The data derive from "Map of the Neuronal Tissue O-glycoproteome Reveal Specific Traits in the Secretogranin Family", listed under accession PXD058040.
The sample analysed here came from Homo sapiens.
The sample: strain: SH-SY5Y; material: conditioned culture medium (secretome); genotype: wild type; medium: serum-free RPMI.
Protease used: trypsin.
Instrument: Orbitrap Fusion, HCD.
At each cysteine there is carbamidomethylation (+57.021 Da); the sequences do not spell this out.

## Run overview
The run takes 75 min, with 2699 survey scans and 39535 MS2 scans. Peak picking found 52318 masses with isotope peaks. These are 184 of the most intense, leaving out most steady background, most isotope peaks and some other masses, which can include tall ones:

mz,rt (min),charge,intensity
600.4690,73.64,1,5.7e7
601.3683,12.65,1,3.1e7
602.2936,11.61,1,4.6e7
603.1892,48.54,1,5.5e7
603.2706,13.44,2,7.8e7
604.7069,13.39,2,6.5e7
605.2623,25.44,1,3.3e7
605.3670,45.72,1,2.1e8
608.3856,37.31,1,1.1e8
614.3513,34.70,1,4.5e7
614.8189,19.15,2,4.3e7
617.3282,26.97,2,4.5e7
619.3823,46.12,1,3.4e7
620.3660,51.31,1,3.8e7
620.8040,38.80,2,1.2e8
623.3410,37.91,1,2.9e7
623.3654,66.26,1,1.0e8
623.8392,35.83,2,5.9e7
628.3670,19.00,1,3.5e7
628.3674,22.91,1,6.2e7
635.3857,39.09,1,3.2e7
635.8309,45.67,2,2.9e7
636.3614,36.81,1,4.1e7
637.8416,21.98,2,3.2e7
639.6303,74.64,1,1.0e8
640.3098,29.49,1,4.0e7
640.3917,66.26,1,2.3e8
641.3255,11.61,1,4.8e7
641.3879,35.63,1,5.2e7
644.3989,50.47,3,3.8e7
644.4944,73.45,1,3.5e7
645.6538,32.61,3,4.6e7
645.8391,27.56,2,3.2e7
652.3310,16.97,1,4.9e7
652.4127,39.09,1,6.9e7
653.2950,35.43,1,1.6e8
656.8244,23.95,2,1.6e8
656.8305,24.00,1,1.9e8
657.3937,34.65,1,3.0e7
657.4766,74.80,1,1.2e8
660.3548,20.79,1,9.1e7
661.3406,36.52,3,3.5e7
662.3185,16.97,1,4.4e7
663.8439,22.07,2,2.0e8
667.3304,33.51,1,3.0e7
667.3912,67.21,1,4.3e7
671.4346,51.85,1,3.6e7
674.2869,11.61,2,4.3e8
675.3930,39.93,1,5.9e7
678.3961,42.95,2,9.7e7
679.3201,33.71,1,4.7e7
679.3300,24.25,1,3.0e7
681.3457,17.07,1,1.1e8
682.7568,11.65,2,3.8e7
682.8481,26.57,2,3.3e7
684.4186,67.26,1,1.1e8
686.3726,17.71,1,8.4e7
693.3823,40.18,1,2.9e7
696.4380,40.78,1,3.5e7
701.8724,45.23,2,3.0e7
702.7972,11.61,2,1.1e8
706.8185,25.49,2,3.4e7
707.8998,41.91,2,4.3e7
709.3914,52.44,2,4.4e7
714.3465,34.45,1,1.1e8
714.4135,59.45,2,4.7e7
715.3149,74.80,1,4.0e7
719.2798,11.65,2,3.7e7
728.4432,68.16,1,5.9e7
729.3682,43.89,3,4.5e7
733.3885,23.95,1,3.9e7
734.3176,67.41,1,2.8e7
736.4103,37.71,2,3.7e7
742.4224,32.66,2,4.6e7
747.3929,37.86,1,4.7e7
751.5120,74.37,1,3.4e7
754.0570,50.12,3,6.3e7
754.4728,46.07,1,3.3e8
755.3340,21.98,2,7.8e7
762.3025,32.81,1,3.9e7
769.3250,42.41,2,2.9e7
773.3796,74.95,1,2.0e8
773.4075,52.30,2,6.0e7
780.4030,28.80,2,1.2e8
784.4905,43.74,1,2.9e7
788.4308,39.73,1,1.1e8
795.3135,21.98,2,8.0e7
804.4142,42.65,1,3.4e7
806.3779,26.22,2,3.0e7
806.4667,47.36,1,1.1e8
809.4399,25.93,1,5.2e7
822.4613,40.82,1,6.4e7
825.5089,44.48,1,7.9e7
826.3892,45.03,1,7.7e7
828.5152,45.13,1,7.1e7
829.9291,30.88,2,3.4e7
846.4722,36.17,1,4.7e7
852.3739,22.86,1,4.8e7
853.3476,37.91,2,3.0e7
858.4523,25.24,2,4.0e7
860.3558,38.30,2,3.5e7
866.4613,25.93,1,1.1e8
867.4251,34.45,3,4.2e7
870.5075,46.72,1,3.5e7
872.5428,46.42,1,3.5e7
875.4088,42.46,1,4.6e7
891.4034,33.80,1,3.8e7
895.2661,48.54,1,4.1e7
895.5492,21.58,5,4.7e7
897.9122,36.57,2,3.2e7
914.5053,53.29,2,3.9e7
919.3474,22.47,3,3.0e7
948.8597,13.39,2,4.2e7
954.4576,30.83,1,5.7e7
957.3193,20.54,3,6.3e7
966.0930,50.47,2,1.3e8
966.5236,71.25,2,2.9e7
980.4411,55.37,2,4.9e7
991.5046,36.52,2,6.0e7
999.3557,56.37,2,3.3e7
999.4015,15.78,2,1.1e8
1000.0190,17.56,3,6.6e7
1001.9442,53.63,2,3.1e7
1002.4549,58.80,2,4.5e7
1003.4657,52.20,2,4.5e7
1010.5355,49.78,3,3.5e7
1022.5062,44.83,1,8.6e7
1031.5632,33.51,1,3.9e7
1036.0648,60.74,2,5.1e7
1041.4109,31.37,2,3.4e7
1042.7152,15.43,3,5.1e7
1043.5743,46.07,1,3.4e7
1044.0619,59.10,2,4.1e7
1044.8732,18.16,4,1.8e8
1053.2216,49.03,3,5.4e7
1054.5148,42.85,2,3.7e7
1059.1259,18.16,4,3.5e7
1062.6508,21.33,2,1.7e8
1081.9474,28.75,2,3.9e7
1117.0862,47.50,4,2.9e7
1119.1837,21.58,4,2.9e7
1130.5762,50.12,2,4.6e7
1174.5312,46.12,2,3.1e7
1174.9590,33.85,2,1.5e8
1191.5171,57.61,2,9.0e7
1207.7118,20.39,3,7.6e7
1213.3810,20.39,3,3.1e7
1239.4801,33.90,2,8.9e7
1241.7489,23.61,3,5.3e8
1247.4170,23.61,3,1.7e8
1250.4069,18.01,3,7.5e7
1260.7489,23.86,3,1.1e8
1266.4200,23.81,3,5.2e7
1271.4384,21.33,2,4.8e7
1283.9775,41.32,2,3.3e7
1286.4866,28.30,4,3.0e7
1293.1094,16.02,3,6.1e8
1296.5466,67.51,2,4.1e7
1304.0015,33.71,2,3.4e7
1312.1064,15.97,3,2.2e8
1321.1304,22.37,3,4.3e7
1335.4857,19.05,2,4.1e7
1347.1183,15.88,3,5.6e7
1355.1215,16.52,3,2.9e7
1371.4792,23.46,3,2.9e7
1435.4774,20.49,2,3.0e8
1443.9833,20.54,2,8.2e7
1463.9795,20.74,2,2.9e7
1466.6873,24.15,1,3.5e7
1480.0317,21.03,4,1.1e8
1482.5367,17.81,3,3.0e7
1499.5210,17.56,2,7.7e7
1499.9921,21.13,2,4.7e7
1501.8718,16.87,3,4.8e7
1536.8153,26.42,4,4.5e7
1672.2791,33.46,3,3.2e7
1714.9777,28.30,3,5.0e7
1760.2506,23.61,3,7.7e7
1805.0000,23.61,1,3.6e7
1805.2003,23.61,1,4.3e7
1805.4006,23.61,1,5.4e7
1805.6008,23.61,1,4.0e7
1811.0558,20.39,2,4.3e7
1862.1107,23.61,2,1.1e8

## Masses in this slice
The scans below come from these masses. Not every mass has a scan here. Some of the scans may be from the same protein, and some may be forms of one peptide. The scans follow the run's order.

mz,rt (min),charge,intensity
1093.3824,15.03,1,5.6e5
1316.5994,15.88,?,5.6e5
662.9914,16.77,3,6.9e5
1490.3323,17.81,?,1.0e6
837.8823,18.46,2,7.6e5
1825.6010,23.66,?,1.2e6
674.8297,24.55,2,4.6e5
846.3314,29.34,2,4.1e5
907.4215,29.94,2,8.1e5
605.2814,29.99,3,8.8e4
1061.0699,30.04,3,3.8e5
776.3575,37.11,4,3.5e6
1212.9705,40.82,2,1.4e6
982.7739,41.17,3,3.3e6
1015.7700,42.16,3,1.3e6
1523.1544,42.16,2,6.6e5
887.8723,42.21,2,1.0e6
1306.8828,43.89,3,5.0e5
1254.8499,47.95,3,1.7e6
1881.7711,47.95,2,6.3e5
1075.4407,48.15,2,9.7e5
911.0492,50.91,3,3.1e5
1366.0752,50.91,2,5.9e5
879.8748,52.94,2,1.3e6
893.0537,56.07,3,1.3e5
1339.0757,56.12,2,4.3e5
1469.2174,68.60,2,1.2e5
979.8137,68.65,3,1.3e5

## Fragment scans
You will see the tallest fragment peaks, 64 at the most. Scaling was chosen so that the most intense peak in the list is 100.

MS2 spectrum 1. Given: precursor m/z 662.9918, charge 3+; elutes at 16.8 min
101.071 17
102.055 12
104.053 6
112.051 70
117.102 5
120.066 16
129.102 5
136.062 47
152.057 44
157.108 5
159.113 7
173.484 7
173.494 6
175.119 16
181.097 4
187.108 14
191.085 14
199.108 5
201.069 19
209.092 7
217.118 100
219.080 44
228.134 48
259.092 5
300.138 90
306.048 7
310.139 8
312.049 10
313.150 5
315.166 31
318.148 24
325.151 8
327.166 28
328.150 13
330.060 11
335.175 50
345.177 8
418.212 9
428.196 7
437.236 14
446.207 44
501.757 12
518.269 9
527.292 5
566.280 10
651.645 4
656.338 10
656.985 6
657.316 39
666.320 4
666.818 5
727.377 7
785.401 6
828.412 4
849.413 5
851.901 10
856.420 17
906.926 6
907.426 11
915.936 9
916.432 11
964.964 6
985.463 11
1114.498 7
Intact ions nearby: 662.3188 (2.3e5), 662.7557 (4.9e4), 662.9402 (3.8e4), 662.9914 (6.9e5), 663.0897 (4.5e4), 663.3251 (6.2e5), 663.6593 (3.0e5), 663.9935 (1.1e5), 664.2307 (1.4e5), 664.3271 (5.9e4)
Ions assigned: y1 (175.119), y5 (518.269), y8^2+ (437.236), y9^2+ (501.757), y10^2+ (566.280), y12^2+ (666.320), y15^2+ (851.901), y16^2+ (915.936), b4 (527.292), b5 (656.338), b6 (727.377), b7 (856.420), b8 (985.463), b9 (1114.498), b16^2+ (906.926), y1-18 (157.108), y7-17 (785.401), y16-17^2+ (907.426), p-18^3+ (656.985), p-17^3+ (657.316), Q immonium (101.071), E immonium (102.055), y12^2+ M+1 (666.818), y16^2+ M+1 (916.432)
Proposed sequence: RQLEEAEEEAQRANASR
Certainty: very strong
Source protein: Myosin-9 (MYH9, P35579)

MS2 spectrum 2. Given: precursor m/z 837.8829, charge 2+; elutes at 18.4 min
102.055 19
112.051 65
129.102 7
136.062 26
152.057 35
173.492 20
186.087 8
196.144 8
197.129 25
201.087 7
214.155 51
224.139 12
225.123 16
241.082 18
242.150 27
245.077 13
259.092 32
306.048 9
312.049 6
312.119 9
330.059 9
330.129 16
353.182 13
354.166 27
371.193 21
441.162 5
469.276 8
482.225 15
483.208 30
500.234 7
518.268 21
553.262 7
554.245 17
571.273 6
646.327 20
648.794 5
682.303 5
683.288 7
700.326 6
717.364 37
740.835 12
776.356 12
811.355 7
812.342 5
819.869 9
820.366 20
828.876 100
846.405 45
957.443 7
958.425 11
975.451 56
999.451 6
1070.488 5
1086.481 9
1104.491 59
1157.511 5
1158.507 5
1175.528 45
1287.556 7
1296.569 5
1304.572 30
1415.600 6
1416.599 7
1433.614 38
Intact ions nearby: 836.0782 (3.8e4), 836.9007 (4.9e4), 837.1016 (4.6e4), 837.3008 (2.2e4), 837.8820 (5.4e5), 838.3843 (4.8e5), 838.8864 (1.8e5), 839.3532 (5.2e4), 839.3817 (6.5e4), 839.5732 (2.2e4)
Ions assigned: y5 (518.268), y6 (646.327), y7 (717.364), y8 (846.405), y9 (975.451), y10 (1104.491), y11 (1175.528), y12 (1304.572), y13 (1433.614), b2 (242.150), b3 (371.193), b4 (500.234), b5 (571.273), y9-18 (957.443), y9-17 (958.425), y10-18 (1086.481), y11-17 (1158.507), y12-17 (1287.556), y13-18 (1415.600), y13-17 (1416.599), b2-18 (224.139), b2-17 (225.123), b3-18 (353.182), b3-17 (354.166), b4-18 (482.225), b4-17 (483.208), b5-18 (553.262), b5-17 (554.245), b6-18 (682.303), b6-17 (683.288), b7-18 (811.355), b11-17 (1296.569), b11-17^2+ (648.794), b13-18^2+ (740.835), b14-18^2+ (776.356), a2 (214.155), p-18^2+ (828.876), int(AN) (186.087), int(EA) (201.087), int(EE-18) (241.082), int(EE) (259.092), int(EEA-18) (312.119), int(EEA) (330.129), E immonium (102.055)
Proposed sequence: QLEEAEEEAQRANAS
Certainty: very strong
Source protein: Myosin-9 (MYH9, P35579)

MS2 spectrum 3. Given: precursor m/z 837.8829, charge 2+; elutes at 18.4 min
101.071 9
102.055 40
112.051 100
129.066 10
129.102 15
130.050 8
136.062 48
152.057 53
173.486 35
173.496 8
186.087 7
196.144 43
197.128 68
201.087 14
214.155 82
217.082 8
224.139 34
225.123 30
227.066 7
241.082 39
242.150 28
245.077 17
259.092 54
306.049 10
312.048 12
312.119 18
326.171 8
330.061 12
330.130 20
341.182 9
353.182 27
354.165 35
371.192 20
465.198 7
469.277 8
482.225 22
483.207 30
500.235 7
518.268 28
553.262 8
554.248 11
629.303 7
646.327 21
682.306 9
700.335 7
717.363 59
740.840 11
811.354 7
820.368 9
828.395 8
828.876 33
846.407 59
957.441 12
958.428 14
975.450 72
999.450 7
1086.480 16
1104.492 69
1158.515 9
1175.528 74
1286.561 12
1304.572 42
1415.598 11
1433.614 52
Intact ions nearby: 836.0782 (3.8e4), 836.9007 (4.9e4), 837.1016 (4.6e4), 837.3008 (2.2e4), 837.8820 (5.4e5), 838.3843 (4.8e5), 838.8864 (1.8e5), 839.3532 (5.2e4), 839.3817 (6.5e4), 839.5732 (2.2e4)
The same precursor as scan 2 and at about the same time. The peaks in common include scan 2's y6, y7, y8, y9, y10, y11, y12 and y13.
Ions assigned: y5 (518.268), y6 (646.327), y7 (717.363), y8 (846.407), y9 (975.450), y10 (1104.492), y11 (1175.528), y12 (1304.572), y13 (1433.614), b2 (242.150), b3 (371.192), b4 (500.235), y6-17 (629.303), y7-17 (700.335), y8-18 (828.395), y9-18 (957.441), y9-17 (958.428), y10-18 (1086.480), y12-18 (1286.561), y13-18 (1415.598), b2-18 (224.139), b2-17 (225.123), b3-18 (353.182), b3-17 (354.165), b4-18 (482.225), b4-17 (483.207), b5-18 (553.262), b5-17 (554.248), b6-18 (682.306), b7-18 (811.354), b13-18^2+ (740.840), a1 (101.071), a2 (214.155), p-18^2+ (828.876), int(AN) (186.087), int(EA) (201.087), int(EE-18) (241.082), int(EE) (259.092), int(EEA-18) (312.119), int(EEA) (330.130), E immonium (102.055)
Proposed sequence: QLEEAEEEAQRANAS
Certainty: very strong
Source protein: Myosin-9 (MYH9, P35579)

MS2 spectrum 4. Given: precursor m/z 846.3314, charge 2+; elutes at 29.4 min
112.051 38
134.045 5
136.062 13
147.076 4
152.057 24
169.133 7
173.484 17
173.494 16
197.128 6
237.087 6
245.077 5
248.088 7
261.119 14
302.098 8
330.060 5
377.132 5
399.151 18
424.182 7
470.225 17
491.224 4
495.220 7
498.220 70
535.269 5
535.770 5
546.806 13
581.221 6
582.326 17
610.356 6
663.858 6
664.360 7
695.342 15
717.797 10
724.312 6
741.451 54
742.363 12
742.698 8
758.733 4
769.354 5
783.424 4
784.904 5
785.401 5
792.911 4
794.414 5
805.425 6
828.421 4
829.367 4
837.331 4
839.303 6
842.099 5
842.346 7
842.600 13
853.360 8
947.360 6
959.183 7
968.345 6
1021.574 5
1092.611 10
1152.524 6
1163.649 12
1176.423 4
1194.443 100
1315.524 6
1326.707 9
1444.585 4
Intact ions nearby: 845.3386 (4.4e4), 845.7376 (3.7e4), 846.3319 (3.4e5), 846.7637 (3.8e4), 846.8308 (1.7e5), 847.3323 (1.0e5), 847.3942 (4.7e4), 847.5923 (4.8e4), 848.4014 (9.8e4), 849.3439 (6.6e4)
Ions assigned: y1 (134.045), y3 (248.088), y4 (377.132), y6 (581.221), y8 (839.303), y9 (968.345), y11 (1194.443), b3 (302.098), b4 (399.151), b5 (498.220), b7 (724.312), b8 (853.360), b12 (1315.524), b13 (1444.585), y11-18 (1176.423), a5 (470.225), p-18^2+ (837.331)
Proposed sequence: DADPVPEEEEGFEGGD
Certainty: very strong
Source protein: Drebrin (DBN1, Q16643)

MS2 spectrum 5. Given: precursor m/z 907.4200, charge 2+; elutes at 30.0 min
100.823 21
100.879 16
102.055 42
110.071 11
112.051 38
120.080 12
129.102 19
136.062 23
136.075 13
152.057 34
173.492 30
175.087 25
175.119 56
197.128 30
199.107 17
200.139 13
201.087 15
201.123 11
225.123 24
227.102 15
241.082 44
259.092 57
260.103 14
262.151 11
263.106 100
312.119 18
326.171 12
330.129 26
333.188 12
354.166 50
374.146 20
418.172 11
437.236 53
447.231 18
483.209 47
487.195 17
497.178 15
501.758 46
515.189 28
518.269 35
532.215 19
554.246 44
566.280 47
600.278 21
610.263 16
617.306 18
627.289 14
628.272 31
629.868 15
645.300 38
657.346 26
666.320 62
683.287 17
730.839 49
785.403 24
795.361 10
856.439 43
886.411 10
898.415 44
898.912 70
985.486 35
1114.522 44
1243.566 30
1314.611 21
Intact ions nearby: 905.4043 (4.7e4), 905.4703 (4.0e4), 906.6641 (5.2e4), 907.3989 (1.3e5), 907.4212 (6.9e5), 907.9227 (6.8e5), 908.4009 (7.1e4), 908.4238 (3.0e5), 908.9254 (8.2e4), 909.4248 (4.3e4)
Relative to scan 1, the neutral mass is about 173.13 Da lighter. The peaks in common include scan 1's y1, y5, y8^2+, y9^2+, y10^2+ and y12^2+. Shifted by that mass: scan 1's b4 to 354.166 (b3 here), b5 to 483.209 (b4 here), b6 to 554.246 (b5 here), b7 to 683.287 (b6 here).
Ions assigned: y1 (175.119), y2 (262.151), y3 (333.188), y4 (447.231), y5 (518.269), y8^2+ (437.236), y9^2+ (501.758), y10^2+ (566.280), y12^2+ (666.320), y13^2+ (730.839), y14^2+ (795.361), b2 (225.123), b3 (354.166), b4 (483.209), b5 (554.246), b6 (683.287), y6-17 (657.346), y7-17 (785.403), y8-17 (856.439), y9-17 (985.486), y10-17 (1114.522), y11-17 (1243.566), y12-17 (1314.611), a2 (197.128), a3 (326.171), p-18^2+ (898.415), p-17^2+ (898.912), int(EA) (201.087), int(EE-18) (241.082), int(EE) (259.092), int(EEA-18) (312.119), int(EEA) (330.129), E immonium (102.055)
Proposed sequence: (pyro)-QLEEAEEEAQRANASR
Certainty: very strong
Source protein: Myosin-9 (MYH9, P35579)

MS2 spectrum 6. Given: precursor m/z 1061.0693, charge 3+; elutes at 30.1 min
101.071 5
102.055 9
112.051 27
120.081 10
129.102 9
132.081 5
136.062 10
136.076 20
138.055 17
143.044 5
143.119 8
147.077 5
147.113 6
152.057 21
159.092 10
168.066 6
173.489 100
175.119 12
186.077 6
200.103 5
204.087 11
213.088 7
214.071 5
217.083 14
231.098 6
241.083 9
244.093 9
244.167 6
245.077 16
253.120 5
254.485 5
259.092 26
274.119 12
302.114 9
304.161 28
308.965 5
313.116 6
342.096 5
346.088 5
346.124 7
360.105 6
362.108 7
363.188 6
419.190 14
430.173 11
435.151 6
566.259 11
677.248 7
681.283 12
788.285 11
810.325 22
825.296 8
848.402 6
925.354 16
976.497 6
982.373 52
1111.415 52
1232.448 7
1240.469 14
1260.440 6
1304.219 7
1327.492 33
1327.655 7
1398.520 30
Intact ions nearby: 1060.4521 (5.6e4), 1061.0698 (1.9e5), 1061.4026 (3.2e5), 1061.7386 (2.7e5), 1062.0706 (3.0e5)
Ions assigned: y1 (175.119), y2 (304.161), y3 (419.190), y4 (566.259), y5 (681.283), y6 (810.325), y7 (925.354), y8 (982.373), y9 (1111.415), y10 (1240.469), y11 (1327.492), y12 (1398.520), b2 (302.114), b3 (430.173), b6 (788.285), b10 (1232.448), a2 (274.119), int(SE) (217.083), int(EE-28) (231.098), int(EE-18) (241.083), int(QD) (244.093), int(DE) (245.077), int(EE) (259.092), int(DED-18) (342.096), int(SEE) (346.124), int(DED) (360.105), Q immonium (101.071), E immonium (102.055), F immonium (120.081), Y immonium (136.076), W immonium (159.092)
Proposed sequence: DWQDDQSDNQSDYSVASEEGDEDFDER
Certainty: very strong
Source protein: Chromodomain-helicase-DNA-binding protein 4 (CHD4, Q14839)

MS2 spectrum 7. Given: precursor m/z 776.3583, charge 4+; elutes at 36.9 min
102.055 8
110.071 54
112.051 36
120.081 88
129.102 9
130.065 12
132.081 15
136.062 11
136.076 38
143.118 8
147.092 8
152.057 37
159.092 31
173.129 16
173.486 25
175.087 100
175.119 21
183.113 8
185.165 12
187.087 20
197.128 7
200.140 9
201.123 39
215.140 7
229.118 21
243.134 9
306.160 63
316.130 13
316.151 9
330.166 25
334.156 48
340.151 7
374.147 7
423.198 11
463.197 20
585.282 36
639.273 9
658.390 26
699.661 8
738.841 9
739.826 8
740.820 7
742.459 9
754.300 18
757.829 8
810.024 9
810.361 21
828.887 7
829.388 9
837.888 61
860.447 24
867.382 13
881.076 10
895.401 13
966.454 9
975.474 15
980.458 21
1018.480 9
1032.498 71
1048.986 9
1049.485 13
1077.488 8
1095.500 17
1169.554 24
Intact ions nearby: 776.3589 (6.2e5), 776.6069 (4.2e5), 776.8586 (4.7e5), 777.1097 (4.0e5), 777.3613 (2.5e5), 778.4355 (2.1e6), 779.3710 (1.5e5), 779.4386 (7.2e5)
Ions assigned: y1 (175.119), y5 (658.390), y7 (860.447), y8 (975.474), y9 (1032.498), y10 (1169.554), y10^2+ (585.282), y13^2+ (738.841), y15^2+ (837.888), y16^2+ (895.401), y18^2+ (980.458), y19^2+ (1048.986), y19^3+ (699.661), y22^3+ (810.024), b2 (334.156), b3 (463.197), y15-18^2+ (828.887), a2 (306.160), int(IS-28) (173.129), int(IS-18) (183.113), int(IS) (201.123), int(LE-28) (215.140), int(EV) (229.118), int(LE) (243.134), int(WE) (316.130), int(ISD) (316.151), int(HGID) (423.198), E immonium (102.055), H immonium (110.071), F immonium (120.081), Y immonium (136.076), W immonium (159.092), y22^3+ M+1 (810.361), y15-18^2+ M+1 (829.388), y19^2+ M+1 (1049.485)
Proposed sequence: FWEVISDEHGIDPTGSYHGDSDLQLER
Certainty: very strong
Source protein: Tubulin beta-2B chain (TUBB2B, Q9BVA1) (or a close relative)

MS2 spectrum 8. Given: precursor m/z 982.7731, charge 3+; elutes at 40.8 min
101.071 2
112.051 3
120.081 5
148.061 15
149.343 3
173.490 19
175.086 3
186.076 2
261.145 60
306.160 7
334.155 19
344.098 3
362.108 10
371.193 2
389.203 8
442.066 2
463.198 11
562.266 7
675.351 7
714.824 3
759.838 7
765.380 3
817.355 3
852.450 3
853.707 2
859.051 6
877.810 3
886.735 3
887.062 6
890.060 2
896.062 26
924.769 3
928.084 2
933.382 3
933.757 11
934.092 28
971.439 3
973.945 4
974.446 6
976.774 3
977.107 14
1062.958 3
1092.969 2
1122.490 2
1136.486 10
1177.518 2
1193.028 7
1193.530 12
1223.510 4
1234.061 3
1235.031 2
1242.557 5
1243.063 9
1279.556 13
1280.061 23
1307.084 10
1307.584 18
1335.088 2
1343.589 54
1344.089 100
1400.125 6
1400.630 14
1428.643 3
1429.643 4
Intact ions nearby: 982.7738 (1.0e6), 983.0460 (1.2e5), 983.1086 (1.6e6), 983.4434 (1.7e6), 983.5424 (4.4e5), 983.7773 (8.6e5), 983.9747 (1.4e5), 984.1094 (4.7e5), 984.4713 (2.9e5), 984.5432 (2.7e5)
Relative to scan 7, this peptide measures about 156.11 Da lighter. Shared peaks include that scan's b2 and b3. Moved by the same mass, divided by the ion's charge: scan 7's y15^2+ to 759.838 (y14^2+ here), y16^2+ to 817.355 (y15^2+ here).
Ions assigned: y1 (148.061), y2 (261.145), y3 (389.203), y14^2+ (759.838), y15^2+ (817.355), y20^2+ (1092.969), y21^2+ (1136.486), y22^2+ (1193.028), y23^2+ (1242.557), y24^2+ (1307.084), y25^3+ (933.757), b2 (334.155), b3 (463.198), b4 (562.266), b5 (675.351), b12 (1428.643), b12^2+ (714.824), b23^2+ (1279.556), b24^2+ (1343.589), b25^2+ (1400.125), y3-18 (371.193), a2 (306.160), p-18^3+ (976.774), p-17^3+ (977.107), Q immonium (101.071), F immonium (120.081), y25^3+ M+1 (934.092), y22^2+ M+1 (1193.530), y23^2+ M+1 (1243.063), b23^2+ M+1 (1280.061), y24^2+ M+1 (1307.584), b24^2+ M+1 (1344.089), b25^2+ M+1 (1400.630), b12 M+1 (1429.643)
Proposed sequence: FWEVISDEHGIDPTGSYHGDSDLQLE
Certainty: strong
Source protein: Tubulin beta-2B chain (TUBB2B, Q9BVA1) (or a close relative)

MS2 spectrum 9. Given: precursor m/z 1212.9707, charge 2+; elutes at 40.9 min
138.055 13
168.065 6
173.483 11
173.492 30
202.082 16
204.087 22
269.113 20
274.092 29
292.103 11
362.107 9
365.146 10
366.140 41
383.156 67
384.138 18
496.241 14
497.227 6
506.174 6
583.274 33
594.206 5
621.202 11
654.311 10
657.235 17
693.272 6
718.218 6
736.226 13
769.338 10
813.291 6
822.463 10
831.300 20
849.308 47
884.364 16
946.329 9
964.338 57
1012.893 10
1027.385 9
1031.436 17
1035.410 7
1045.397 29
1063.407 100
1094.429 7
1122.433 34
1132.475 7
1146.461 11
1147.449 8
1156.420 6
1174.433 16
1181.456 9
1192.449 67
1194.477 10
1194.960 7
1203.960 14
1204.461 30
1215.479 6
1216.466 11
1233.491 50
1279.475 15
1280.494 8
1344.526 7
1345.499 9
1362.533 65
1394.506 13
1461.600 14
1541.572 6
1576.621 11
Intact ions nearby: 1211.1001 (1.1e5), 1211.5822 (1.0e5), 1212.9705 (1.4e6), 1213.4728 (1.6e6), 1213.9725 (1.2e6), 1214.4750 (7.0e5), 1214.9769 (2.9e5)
Ions assigned: y2 (269.113), y3 (383.156), y4 (496.241), y5 (583.274), y6 (654.311), y7 (769.338), y8 (884.364), y9 (1031.436), y10 (1146.461), y11 (1233.491), y12 (1362.533), y13 (1461.600), y14 (1576.621), b5 (506.174), b6 (621.202), b7 (736.226), b8 (849.308), b9 (964.338), b10 (1063.407), b11 (1192.449), b12 (1279.475), b13 (1394.506), b14 (1541.572), y3-18 (365.146), y11-18 (1215.479), y11-17 (1216.466), y12-18 (1344.526), y12-17 (1345.499), b7-18 (718.218), b8-18 (831.300), b9-18 (946.329), b10-18 (1045.397), b11-18 (1174.433), a10 (1035.410), p-18^2+ (1203.960), p-17^2+ (1204.461), int(NS) (202.082)
Proposed sequence: SSSEDDDLDVESDFDDASINSY
Certainty: very strong
Source protein: Chromodomain-helicase-DNA-binding protein 4 (CHD4, Q14839)

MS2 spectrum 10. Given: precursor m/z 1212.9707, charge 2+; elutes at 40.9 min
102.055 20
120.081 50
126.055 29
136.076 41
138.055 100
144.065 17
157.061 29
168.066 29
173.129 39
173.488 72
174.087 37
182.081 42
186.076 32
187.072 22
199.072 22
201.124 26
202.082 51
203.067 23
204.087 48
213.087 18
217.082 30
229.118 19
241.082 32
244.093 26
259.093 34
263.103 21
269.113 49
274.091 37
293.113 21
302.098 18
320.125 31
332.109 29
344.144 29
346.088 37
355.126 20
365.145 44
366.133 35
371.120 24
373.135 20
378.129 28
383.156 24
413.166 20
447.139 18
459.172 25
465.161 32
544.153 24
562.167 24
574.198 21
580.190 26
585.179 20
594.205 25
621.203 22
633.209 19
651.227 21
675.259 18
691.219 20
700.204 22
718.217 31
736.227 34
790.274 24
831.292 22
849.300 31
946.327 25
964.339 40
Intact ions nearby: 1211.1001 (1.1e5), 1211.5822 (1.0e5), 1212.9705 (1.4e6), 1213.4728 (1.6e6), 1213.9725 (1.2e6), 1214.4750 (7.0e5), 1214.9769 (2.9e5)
The same precursor as scan 9 and at about the same time. The peaks in common include scan 9's b6, b7, b9, y2 and y3.
Ions assigned: y1 (182.081), y2 (269.113), y3 (383.156), b6 (621.203), b7 (736.227), b9 (964.339), y3-18 (365.145), y3-17 (366.133), b2-18 (157.061), b3-18 (244.093), b4-18 (373.135), b7-18 (718.217), b9-18 (946.327), int(DDA) (302.098), int(SED) (332.109), int(DDL) (344.144), int(DDD) (346.088), int(DFD) (378.129), int(SEDD) (447.139), int(DDDL) (459.172), int(SDFD) (465.161), E immonium (102.055), F immonium (120.081), Y immonium (136.076)
Proposed sequence: SSSEDDDLDVESDFDDASINSY
Certainty: strong
Source protein: Chromodomain-helicase-DNA-binding protein 4 (CHD4, Q14839)

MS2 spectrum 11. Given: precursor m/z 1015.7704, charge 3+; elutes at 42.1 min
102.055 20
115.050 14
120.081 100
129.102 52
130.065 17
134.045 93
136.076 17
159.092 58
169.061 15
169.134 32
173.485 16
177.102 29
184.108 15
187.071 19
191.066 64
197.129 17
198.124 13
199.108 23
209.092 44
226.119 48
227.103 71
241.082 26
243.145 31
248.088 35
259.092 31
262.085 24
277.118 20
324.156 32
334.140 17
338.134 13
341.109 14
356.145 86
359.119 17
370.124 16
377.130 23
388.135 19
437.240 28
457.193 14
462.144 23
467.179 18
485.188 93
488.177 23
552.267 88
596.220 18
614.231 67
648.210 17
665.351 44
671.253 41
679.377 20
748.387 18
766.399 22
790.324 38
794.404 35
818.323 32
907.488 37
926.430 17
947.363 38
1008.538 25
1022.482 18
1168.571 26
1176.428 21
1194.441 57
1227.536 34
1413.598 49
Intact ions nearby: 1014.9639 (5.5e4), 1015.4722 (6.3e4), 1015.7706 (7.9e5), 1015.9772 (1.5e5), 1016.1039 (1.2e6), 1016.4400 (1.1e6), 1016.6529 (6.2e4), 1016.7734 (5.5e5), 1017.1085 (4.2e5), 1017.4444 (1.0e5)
Relative to scan 4, the neutral mass is about 1353.64 Da heavier. Shared peaks include that scan's y1, y3, y4 and y11.
Ions assigned: y1 (134.045), y2 (191.066), y3 (248.088), y4 (377.130), y11 (1194.441), b2 (243.145), b6 (679.377), b7 (794.404), b8 (907.488), b9 (1008.538), b10 (1168.571), b16^2+ (926.430), y4-18 (359.119), y11-18 (1176.428), b2-17 (226.119), int(PPE) (324.156), int(EGF) (334.140), int(PEE-18) (338.134), int(PEE) (356.145), int(EEE-18) (370.124), int(EEE) (388.135), int(PPEI) (437.240), int(CWD) (462.144), int(PEEE) (485.188), int(WDAD) (488.177), int(PPEID) (552.267), int(PEEEE) (614.231), int(PPEIDI) (665.351), int(PEEEEG) (671.253), E immonium (102.055), F immonium (120.081), W immonium (159.092)
Proposed sequence: NKPPEIDITCWDADPVPEEEEGFEGGD
Certainty: strong
Source protein: Drebrin (DBN1, Q16643)

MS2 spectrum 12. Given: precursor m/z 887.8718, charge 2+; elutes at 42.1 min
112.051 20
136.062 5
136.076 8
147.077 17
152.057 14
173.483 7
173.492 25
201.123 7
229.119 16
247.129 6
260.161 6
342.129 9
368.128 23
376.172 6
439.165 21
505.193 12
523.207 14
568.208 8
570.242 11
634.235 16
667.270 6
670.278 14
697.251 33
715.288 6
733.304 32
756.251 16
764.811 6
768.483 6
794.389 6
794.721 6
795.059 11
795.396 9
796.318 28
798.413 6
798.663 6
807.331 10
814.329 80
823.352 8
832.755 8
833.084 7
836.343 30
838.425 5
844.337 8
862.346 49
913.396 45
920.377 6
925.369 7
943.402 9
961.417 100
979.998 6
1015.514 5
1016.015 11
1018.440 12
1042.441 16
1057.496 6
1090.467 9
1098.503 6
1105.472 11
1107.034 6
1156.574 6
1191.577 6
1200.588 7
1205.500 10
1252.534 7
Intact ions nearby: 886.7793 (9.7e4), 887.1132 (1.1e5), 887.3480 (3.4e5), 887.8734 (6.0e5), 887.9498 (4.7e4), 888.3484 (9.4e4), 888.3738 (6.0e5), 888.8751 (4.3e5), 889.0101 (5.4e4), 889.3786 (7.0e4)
Ions assigned: y2 (247.129), y3 (376.172), y4 (523.207), y5 (670.278), y7 (814.329), y8 (913.396), y9 (1042.441), y10 (1205.500), b2 (229.119), b5 (570.242), b6 (733.304), b7 (862.346), b8 (961.417), b9 (1018.440), b10 (1105.472), b11 (1252.534), y4-18 (505.193), y7-18 (796.318), b6-18 (715.288), b7-18 (844.337), b8-18 (943.402), a2 (201.123), int(PDE) (342.129), int(GSFM(ox)) (439.165), int(PDEYE) (634.235), Y immonium (136.076)
Proposed sequence: EVPDEYEVGSFM(ox)EEV
Certainty: very strong
Source protein: Dickkopf-related protein 3 (DKK3, Q9UBP4)

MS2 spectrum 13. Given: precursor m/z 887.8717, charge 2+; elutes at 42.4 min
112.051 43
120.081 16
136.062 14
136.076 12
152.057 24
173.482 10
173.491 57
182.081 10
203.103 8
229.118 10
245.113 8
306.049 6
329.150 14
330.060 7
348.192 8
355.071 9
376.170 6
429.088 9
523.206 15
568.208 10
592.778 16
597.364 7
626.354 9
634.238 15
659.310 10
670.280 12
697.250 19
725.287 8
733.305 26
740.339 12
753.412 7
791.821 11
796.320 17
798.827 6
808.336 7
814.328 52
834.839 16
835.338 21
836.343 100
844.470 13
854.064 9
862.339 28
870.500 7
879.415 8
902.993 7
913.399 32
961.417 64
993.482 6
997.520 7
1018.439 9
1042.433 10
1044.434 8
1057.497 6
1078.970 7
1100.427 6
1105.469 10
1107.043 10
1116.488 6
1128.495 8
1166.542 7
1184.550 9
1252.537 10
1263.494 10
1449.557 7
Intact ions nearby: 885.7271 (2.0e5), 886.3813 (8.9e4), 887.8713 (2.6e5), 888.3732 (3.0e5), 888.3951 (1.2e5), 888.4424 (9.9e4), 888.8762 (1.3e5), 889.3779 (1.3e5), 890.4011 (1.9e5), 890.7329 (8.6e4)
Same precursor as scan 12 and at about the same time. The peaks in common include that scan's b10, b11, y3, y4, y5, y7, y8 and y9.
Ions assigned: y3 (376.170), y4 (523.206), y5 (670.280), y7 (814.328), y8 (913.399), y9 (1042.433), y12 (1449.557), b2 (229.118), b6 (733.305), b7 (862.339), b8 (961.417), b9 (1018.439), b10 (1105.469), b11 (1252.537), y7-18 (796.320), int(PDEYE) (634.238), F immonium (120.081), Y immonium (136.076)
Proposed sequence: EVPDEYEVGSFM(ox)EEV
Certainty: very strong
Source protein: Dickkopf-related protein 3 (DKK3, Q9UBP4)

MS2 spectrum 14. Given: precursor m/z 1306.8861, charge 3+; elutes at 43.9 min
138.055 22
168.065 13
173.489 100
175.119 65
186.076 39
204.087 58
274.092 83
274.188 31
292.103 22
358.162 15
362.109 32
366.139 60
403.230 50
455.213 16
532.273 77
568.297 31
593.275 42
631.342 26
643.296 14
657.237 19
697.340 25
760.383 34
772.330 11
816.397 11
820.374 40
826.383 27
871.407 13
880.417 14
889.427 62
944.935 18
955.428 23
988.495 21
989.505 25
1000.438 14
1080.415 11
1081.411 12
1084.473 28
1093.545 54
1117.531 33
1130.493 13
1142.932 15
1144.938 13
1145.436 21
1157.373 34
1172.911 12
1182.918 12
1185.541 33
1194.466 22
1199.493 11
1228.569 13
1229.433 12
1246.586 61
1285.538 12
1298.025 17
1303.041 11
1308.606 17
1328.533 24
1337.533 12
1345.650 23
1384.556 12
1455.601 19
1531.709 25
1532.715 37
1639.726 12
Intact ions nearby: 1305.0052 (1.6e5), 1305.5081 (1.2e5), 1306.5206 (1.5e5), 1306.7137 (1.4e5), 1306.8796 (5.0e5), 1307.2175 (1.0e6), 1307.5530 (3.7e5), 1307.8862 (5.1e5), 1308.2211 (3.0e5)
Ions assigned: y1 (175.119), y2 (274.188), y3 (403.230), y4 (532.273), y5 (631.342), y6 (760.383), y7 (889.427), y8 (988.495), y9 (1117.531), y10 (1246.586), y11 (1345.650), y13 (1531.709), y15^2+ (880.417), y16^2+ (944.935), b3 (358.162), b4 (455.213), b5 (568.297), b6 (697.340), b7 (826.383), b8 (955.428), b9 (1084.473), b10 (1199.493), b11 (1328.533), y7-18 (871.407), y10-18 (1228.569), y8 M+1 (989.505), y13 M+1 (1532.715)
Proposed sequence: IDEPIEEEEDEDEEEEAEEVGEVEEVEEVEEVR
Certainty: very strong
Source protein: DBIRD complex subunit ZNF326 (ZNF326, Q5BKZ1)

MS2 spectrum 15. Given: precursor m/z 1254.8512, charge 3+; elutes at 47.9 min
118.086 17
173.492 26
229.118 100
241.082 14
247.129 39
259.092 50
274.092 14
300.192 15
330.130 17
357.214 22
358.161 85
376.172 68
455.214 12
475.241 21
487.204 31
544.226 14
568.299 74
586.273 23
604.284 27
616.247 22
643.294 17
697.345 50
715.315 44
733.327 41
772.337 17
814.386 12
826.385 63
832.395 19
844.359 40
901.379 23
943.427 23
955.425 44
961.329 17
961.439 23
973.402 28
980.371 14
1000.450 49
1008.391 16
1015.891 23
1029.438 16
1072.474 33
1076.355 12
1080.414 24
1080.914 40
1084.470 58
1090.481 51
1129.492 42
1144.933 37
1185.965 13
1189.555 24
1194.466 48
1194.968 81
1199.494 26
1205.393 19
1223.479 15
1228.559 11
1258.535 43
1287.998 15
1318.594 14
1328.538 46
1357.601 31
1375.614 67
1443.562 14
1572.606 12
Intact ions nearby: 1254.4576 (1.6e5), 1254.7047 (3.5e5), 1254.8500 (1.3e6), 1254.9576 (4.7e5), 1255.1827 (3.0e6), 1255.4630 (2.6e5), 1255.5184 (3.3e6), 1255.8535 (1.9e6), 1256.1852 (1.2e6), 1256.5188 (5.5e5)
Compared with scan 14, this peptide measures about 156.10 Da lighter. The peaks in common include scan 14's b4, b5, b6, b7, b8, b9, b10 and b11. Moved by the same mass: that scan's y2 to 118.086 (y1 here), y3 to 247.129 (y2 here), y4 to 376.172 (y3 here), y5 to 475.241 (y4 here), y6 to 604.284 (y5 here).
Ions assigned: y1 (118.086), y2 (247.129), y3 (376.172), y4 (475.241), y5 (604.284), y6 (733.327), y7 (832.395), y8 (961.439), y9 (1090.481), y10 (1189.555), y11 (1318.594), y12 (1375.614), b2 (229.118), b3 (358.161), b4 (455.214), b5 (568.299), b6 (697.345), b7 (826.385), b8 (955.425), b9 (1084.470), b10 (1199.494), b11 (1328.538), b12 (1443.562), b13 (1572.606), y5-18 (586.273), y6-18 (715.315), y7-18 (814.386), y8-18 (943.427), y9-18 (1072.474), y12-18 (1357.601), int(EE-18) (241.082), int(EE) (259.092), int(EEA) (330.130), int(EVEE) (487.204)
Proposed sequence: IDEPIEEEEDEDEEEEAEEVGEVEEVEEVEEV
Certainty: very strong
Source protein: DBIRD complex subunit ZNF326 (ZNF326, Q5BKZ1)

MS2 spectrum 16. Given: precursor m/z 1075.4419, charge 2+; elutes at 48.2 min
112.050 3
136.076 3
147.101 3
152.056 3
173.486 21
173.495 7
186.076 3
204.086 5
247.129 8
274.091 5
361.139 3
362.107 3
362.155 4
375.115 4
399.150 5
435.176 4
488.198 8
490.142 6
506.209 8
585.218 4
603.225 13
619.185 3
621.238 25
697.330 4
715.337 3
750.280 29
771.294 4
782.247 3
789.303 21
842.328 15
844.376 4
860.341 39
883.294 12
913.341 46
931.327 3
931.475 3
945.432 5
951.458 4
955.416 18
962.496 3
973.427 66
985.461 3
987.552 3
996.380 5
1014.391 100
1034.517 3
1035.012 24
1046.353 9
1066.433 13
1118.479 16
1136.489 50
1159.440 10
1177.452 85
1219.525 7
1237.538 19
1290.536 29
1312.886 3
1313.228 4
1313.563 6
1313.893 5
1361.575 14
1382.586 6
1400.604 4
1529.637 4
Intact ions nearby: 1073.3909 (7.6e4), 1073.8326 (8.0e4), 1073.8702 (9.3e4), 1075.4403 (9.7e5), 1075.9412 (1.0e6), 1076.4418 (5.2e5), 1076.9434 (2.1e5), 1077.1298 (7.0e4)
Ions assigned: y2 (247.129), y3 (362.155), y5 (506.209), y6 (621.238), y7 (750.280), y8 (913.341), y9 (1014.391), y10 (1177.452), y11 (1290.536), y12 (1361.575), b5 (488.198), b6 (603.225), b7 (789.303), b8 (860.341), b9 (973.427), b10 (1136.489), b11 (1237.538), b12 (1400.604), b13 (1529.637), y9-18 (996.380), y10-18 (1159.440), b4-18 (399.150), b6-18 (585.218), b7-18 (771.294), b8-18 (842.328), b9-18 (955.416), b10-18 (1118.479), b11-18 (1219.525), b12-18 (1382.586), a9 (945.432), p-18^2+ (1066.433), int(DGSD) (375.115), Y immonium (136.076)
Proposed sequence: EESAADWALYTYEDGSDDL
Certainty: very strong
Source protein: Drebrin (DBN1, Q16643)

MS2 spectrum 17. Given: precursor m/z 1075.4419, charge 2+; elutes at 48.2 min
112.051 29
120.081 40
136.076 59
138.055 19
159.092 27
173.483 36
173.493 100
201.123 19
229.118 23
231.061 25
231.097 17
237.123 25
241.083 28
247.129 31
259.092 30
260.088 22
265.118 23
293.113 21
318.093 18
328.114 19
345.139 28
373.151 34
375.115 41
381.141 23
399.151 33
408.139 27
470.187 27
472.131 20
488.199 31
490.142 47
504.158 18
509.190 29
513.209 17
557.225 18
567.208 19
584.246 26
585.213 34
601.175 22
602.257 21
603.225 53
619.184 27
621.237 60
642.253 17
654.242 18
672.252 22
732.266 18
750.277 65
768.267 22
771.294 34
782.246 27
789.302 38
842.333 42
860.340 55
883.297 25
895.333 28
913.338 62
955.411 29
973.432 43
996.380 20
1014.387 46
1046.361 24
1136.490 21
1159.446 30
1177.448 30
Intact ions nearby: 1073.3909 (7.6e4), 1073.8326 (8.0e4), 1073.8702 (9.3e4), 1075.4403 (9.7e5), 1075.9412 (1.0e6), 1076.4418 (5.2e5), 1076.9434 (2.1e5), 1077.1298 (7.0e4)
The same precursor as scan 16 and at about the same time. Recurring here: that scan's b9, b10, y2, y6, y7, y8, y9 and y10.
Ions assigned: y2 (247.129), y6 (621.237), y7 (750.277), y8 (913.338), y9 (1014.387), y10 (1177.448), b2 (259.092), b5 (488.199), b6 (603.225), b7 (789.302), b8 (860.340), b9 (973.432), b10 (1136.490), y2-18 (229.118), y7-18 (732.266), y8-18 (895.333), y9-18 (996.380), y10-18 (1159.446), b2-18 (241.083), b3-18 (328.114), b4-18 (399.151), b5-18 (470.187), b6-18 (585.213), b7-18 (771.294), b8-18 (842.333), b9-18 (955.411), a2 (231.097), int(DD) (231.061), int(YT-28) (237.123), int(DGS) (260.088), int(YT) (265.118), int(YE) (293.113), int(SDD) (318.093), int(SAAD) (345.139), int(ADW) (373.151), int(DGSD) (375.115), int(YED) (408.139), int(TYED) (509.190), int(YTYE) (557.225), Y immonium (136.076), W immonium (159.092)
Proposed sequence: EESAADWALYTYEDGSDDL
Certainty: very strong
Source protein: Drebrin (DBN1, Q16643)

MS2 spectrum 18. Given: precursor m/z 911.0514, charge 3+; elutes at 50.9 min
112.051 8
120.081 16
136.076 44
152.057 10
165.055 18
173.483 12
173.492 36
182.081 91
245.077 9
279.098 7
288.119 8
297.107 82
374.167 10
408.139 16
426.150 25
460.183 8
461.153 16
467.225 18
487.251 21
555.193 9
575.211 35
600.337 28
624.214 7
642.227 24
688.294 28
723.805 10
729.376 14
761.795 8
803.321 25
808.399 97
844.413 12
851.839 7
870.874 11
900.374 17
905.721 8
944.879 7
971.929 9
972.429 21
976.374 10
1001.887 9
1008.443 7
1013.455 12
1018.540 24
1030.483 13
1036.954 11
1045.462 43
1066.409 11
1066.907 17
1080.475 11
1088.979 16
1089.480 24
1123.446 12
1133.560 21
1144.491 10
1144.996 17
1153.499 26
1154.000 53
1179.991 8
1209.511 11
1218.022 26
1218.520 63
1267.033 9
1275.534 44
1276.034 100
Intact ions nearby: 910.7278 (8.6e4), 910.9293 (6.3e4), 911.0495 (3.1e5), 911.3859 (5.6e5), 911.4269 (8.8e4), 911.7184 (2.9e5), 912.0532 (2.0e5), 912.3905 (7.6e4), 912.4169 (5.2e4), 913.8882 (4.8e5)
Ions assigned: y1 (182.081), y2 (297.107), y3 (426.150), y4 (555.193), y5 (642.227), y16^2+ (1001.887), y17^2+ (1066.409), b4 (374.167), b5 (487.251), b6 (600.337), b7 (729.376), b8 (844.413), b9 (1030.483), b17^2+ (971.929), b18^2+ (1045.462), b19^2+ (1088.979), b20^2+ (1153.499), b21^2+ (1218.022), b22^2+ (1275.534), y2-18 (279.098), y3-18 (408.139), y5-18 (624.214), b9-17 (1013.455), b18-17^2+ (1036.954), b19-17^2+ (1080.475), b20-18^2+ (1144.491), b20-17^2+ (1144.996), b21-17^2+ (1209.511), b22-17^2+ (1267.033), int(ED) (245.077), int(SEED) (461.153), F immonium (120.081), Y immonium (136.076), y17^2+ M+1 (1066.907), b19^2+ M+1 (1089.480), b20^2+ M+1 (1154.000), b21^2+ M+1 (1218.520), b22^2+ M+1 (1276.034)
Proposed sequence: SSAQLLEDWGM(ox)EDIDHVFSEEDY
Certainty: very strong
Source protein: Chromodomain-helicase-DNA-binding protein 4 (CHD4, Q14839)

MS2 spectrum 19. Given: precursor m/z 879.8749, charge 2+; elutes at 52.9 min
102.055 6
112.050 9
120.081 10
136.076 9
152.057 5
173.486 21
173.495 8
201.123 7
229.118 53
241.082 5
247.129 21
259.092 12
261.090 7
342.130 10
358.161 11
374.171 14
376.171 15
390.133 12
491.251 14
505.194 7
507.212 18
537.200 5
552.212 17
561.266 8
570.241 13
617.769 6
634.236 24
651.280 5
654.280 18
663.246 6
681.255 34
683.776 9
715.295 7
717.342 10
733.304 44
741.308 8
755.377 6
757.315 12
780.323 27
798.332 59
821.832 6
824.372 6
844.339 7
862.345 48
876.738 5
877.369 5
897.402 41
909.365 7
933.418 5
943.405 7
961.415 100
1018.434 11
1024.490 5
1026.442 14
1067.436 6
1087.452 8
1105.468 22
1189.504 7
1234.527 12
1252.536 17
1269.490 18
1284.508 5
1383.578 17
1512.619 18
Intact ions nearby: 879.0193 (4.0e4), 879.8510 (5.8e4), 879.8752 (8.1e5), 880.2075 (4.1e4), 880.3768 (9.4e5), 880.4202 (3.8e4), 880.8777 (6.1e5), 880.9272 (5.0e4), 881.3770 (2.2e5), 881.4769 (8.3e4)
Against scan 13, the neutral mass is about 15.99 Da lighter. Recurring here: scan 13's b2, b6, b7, b8, b9, b10, b11 and y3. Shifted by that mass: that scan's y4 to 507.212, y5 to 654.280, y7 to 798.332, y8 to 897.402, y9 to 1026.442.
Ions assigned: y2 (247.129), y3 (376.171), y4 (507.212), y5 (654.280), y6 (741.308), y7 (798.332), y8 (897.402), y9 (1026.442), y10 (1189.504), b2 (229.118), b5 (570.241), b6 (733.304), b7 (862.345), b8 (961.415), b9 (1018.434), b10 (1105.468), b11 (1252.536), b12 (1383.578), b13 (1512.619), y3-18 (358.161), y7-18 (780.323), b6-18 (715.295), b7-18 (844.339), b8-18 (943.405), b10-18 (1087.452), b11-18 (1234.527), a1 (102.055), a2 (201.123), a8 (933.418), int(EE-18) (241.082), int(EE) (259.092), int(ME) (261.090), int(PDE) (342.130), int(MEE) (390.133), int(PDEY) (505.194), int(FMEE) (537.200), int(PDEYE) (634.236), F immonium (120.081), Y immonium (136.076)
Proposed sequence: EVPDEYEVGSFMEEV
Certainty: very strong
Source protein: Dickkopf-related protein 3 (DKK3, Q9UBP4)

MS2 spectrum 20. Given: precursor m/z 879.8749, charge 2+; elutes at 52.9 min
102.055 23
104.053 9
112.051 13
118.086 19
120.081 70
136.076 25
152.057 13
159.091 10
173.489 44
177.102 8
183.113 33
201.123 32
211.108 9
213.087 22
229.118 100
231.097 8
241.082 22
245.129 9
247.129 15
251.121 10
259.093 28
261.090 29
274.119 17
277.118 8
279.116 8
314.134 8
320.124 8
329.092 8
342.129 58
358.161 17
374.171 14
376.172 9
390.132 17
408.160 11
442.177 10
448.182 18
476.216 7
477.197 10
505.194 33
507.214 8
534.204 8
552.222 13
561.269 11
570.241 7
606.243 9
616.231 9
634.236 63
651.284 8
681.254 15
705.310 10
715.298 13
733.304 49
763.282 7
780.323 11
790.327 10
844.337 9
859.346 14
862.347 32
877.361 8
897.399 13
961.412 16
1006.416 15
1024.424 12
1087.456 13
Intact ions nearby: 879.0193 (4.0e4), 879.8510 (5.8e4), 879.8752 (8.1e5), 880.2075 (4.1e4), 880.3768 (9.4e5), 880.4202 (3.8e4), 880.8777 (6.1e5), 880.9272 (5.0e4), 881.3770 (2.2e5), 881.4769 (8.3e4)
Same precursor as scan 19 and at about the same time. Recurring here: scan 19's b5, b6, b7, b8, y2, y3, y4 and y8.
Ions assigned: y1 (118.086), y2 (247.129), y3 (376.172), y4 (507.214), y8 (897.399), b2 (229.118), b5 (570.241), b6 (733.304), b7 (862.347), b8 (961.412), y3-18 (358.161), y7-18 (780.323), b2-18 (211.108), b6-18 (715.298), b7-18 (844.337), b10-18 (1087.456), a1 (102.055), a2 (201.123), a6 (705.310), int(PD) (213.087), int(EE-28) (231.097), int(EE-18) (241.082), int(FM-28) (251.121), int(EE) (259.093), int(ME) (261.090), int(FM) (279.116), int(PDE) (342.129), int(MEE) (390.132), int(FME) (408.160), int(PDEY) (505.194), int(PDEYE) (634.236), M immonium (104.053), F immonium (120.081), Y immonium (136.076)
Proposed sequence: EVPDEYEVGSFMEEV
Certainty: very strong
Source protein: Dickkopf-related protein 3 (DKK3, Q9UBP4)

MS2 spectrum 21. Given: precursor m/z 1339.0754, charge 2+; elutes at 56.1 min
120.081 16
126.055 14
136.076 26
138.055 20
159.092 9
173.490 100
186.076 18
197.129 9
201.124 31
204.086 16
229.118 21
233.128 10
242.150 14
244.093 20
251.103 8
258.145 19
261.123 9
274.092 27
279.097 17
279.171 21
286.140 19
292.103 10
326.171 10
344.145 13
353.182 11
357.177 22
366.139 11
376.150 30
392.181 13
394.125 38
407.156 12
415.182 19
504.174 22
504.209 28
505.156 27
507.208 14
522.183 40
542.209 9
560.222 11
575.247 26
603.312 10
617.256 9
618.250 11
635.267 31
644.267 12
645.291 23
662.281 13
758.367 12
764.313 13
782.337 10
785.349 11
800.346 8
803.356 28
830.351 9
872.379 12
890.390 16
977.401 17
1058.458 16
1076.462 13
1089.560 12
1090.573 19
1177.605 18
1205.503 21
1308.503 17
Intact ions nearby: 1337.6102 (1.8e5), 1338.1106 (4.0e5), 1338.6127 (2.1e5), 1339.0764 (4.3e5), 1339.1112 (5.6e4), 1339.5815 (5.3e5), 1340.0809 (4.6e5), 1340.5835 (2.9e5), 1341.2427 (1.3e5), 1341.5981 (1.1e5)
Ions assigned: y2 (279.171), y6 (800.346), b2 (229.118), b3 (326.171), b7 (803.356), b8 (890.390), b9 (1076.462), b10 (1205.503), y6-18 (782.337), b7-18 (785.349), b8-18 (872.379), b9-18 (1058.458), a2 (201.124), int(EDV) (344.145), int(IQD) (357.177), int(PYD) (376.150), int(YDL) (392.181), int(DYD) (394.125), int(YDQ) (407.156), int(PYDQ) (504.209), int(DYDL) (507.208), int(QDYD) (522.183), int(PYDQA) (575.247), int(PYDQAS) (662.281), F immonium (120.081), Y immonium (136.076), W immonium (159.092)
Proposed sequence: DLPYDQASWESEDVEIQDYDLF
Certainty: strong
Source protein: Chromodomain-helicase-DNA-binding protein 4 (CHD4, Q14839)

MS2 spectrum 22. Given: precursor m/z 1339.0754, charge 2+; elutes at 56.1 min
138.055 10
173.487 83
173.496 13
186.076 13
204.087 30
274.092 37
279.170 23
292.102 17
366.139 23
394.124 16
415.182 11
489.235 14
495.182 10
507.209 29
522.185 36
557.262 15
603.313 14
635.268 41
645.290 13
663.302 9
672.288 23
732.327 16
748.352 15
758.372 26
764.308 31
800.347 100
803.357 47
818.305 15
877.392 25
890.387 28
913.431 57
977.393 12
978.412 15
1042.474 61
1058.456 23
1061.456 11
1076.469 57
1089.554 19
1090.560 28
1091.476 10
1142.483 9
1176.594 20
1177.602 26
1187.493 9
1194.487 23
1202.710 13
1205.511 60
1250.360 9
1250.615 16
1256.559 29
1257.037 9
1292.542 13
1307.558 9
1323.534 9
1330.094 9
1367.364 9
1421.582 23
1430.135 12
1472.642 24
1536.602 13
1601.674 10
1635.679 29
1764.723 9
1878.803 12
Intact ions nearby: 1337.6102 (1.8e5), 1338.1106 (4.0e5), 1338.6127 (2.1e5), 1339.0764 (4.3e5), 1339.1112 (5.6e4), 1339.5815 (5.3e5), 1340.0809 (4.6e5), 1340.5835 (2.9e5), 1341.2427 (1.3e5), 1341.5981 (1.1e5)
The same precursor as scan 21 and at about the same time. Recurring here: that scan's b7, b8, b9, b10, y2 and y6.
Ions assigned: y2 (279.170), y4 (557.262), y5 (672.288), y6 (800.347), y7 (913.431), y8 (1042.474), y10 (1256.559), y12 (1472.642), y13 (1601.674), b4 (489.235), b6 (732.327), b7 (803.357), b8 (890.387), b9 (1076.469), b10 (1205.511), b11 (1292.542), b12 (1421.582), b13 (1536.602), b14 (1635.679), b15 (1764.723), b9-18 (1058.456), b10-18 (1187.493), int(DYD) (394.124), int(DYDL) (507.209), int(QDYD) (522.185)
Proposed sequence: DLPYDQASWESEDVEIQDYDLF
Certainty: very strong
Source protein: Chromodomain-helicase-DNA-binding protein 4 (CHD4, Q14839)

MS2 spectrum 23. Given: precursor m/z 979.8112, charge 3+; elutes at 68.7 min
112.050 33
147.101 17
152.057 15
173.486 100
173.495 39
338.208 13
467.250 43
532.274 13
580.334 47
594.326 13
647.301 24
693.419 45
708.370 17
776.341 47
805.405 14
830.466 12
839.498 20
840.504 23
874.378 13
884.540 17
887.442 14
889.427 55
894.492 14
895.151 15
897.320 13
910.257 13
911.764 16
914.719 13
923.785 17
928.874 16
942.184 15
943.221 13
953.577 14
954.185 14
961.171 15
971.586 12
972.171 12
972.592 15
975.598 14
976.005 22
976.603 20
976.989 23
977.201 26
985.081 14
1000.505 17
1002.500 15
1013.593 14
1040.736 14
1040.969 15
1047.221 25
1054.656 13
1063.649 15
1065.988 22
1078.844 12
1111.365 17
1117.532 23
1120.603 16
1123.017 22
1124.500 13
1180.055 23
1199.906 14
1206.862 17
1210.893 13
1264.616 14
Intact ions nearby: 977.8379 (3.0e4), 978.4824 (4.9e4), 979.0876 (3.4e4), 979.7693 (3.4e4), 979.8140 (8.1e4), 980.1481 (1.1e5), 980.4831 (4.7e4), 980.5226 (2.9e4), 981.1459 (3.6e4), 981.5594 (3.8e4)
Ions assigned: y4 (532.274), y5 (647.301), y6 (776.341), y7 (889.427), y8 (1002.500), y9 (1117.532), y10 (1264.616), y18^2+ (1065.988), y19^2+ (1123.017), b3 (338.208), b4 (467.250), b5 (580.334), b6 (693.419), b8 (894.492)
Proposed sequence: (pyro)-QILEILNSTGVEYETFDILEDEEVR
Certainty: very strong
Source protein: Glutaredoxin-3 (GLRX3, O76003)

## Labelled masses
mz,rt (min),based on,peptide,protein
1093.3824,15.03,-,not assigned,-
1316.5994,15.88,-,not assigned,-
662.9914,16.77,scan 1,RQLEEAEEEAQRANASR,MYH9
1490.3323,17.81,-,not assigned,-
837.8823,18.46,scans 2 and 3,QLEEAEEEAQRANAS,MYH9
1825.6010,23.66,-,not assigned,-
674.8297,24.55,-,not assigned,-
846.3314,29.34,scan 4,DADPVPEEEEGFEGGD,DBN1
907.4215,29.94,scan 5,(pyro)-QLEEAEEEAQRANASR,MYH9
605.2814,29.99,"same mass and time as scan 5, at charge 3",(pyro)-QLEEAEEEAQRANASR,MYH9
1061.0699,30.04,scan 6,DWQDDQSDNQSDYSVASEEGDEDFDER,CHD4
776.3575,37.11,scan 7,FWEVISDEHGIDPTGSYHGDSDLQLER,TUBB2B (or a close relative)
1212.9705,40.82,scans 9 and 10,SSSEDDDLDVESDFDDASINSY,CHD4
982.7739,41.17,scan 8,FWEVISDEHGIDPTGSYHGDSDLQLE,TUBB2B (or a close relative)
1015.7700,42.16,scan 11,NKPPEIDITCWDADPVPEEEEGFEGGD,DBN1
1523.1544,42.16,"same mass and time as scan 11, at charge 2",NKPPEIDITCWDADPVPEEEEGFEGGD,DBN1
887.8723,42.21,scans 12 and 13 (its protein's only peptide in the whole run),EVPDEYEVGSFM(ox)EEV,DKK3 (rests on one peptide)
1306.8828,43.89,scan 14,IDEPIEEEEDEDEEEEAEEVGEVEEVEEVEEVR,ZNF326
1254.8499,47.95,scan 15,IDEPIEEEEDEDEEEEAEEVGEVEEVEEVEEV,ZNF326
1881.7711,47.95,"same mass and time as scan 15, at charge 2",IDEPIEEEEDEDEEEEAEEVGEVEEVEEVEEV,ZNF326
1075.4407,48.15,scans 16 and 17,EESAADWALYTYEDGSDDL,DBN1
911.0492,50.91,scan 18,SSAQLLEDWGM(ox)EDIDHVFSEEDY,CHD4
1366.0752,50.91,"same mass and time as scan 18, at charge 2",SSAQLLEDWGM(ox)EDIDHVFSEEDY,CHD4
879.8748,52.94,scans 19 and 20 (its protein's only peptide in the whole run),EVPDEYEVGSFMEEV,DKK3 (rests on one peptide)
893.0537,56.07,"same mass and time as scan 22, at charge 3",DLPYDQASWESEDVEIQDYDLF,CHD4
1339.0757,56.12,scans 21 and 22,DLPYDQASWESEDVEIQDYDLF,CHD4
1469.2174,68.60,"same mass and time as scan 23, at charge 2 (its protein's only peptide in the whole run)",(pyro)-QILEILNSTGVEYETFDILEDEEVR,GLRX3 (rests on one peptide)
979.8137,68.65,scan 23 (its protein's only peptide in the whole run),(pyro)-QILEILNSTGVEYETFDILEDEEVR,GLRX3 (rests on one peptide)

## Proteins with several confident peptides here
- Scans 1, 2, 3 and 5: 3 peptides of Myosin-9 (MYH9, P35579). These scans cover residues 1877-1893 of its 1960 residues.
- Scans 4, 11, 16 and 17: 3 peptides of Drebrin (DBN1, Q16643). These scans cover residues 23-41 and 623-649 of its 649 residues.
- Scans 6, 9, 10, 18, 21 and 22: 4 peptides of Chromodomain-helicase-DNA-binding protein 4 (CHD4, Q14839). These scans cover residues 150-172, 308-329, 646-667 and 1354-1380 of its 1912 residues.
- Scans 7 and 8: 2 peptides of Tubulin beta-2B chain (TUBB2B, Q9BVA1). These scans cover residues 20-46 of its 445 residues. Each could also come from a close relative.
- Scans 14 and 15: 2 peptides of DBIRD complex subunit ZNF326 (ZNF326, Q5BKZ1). These scans cover residues 493-525 of its 582 residues.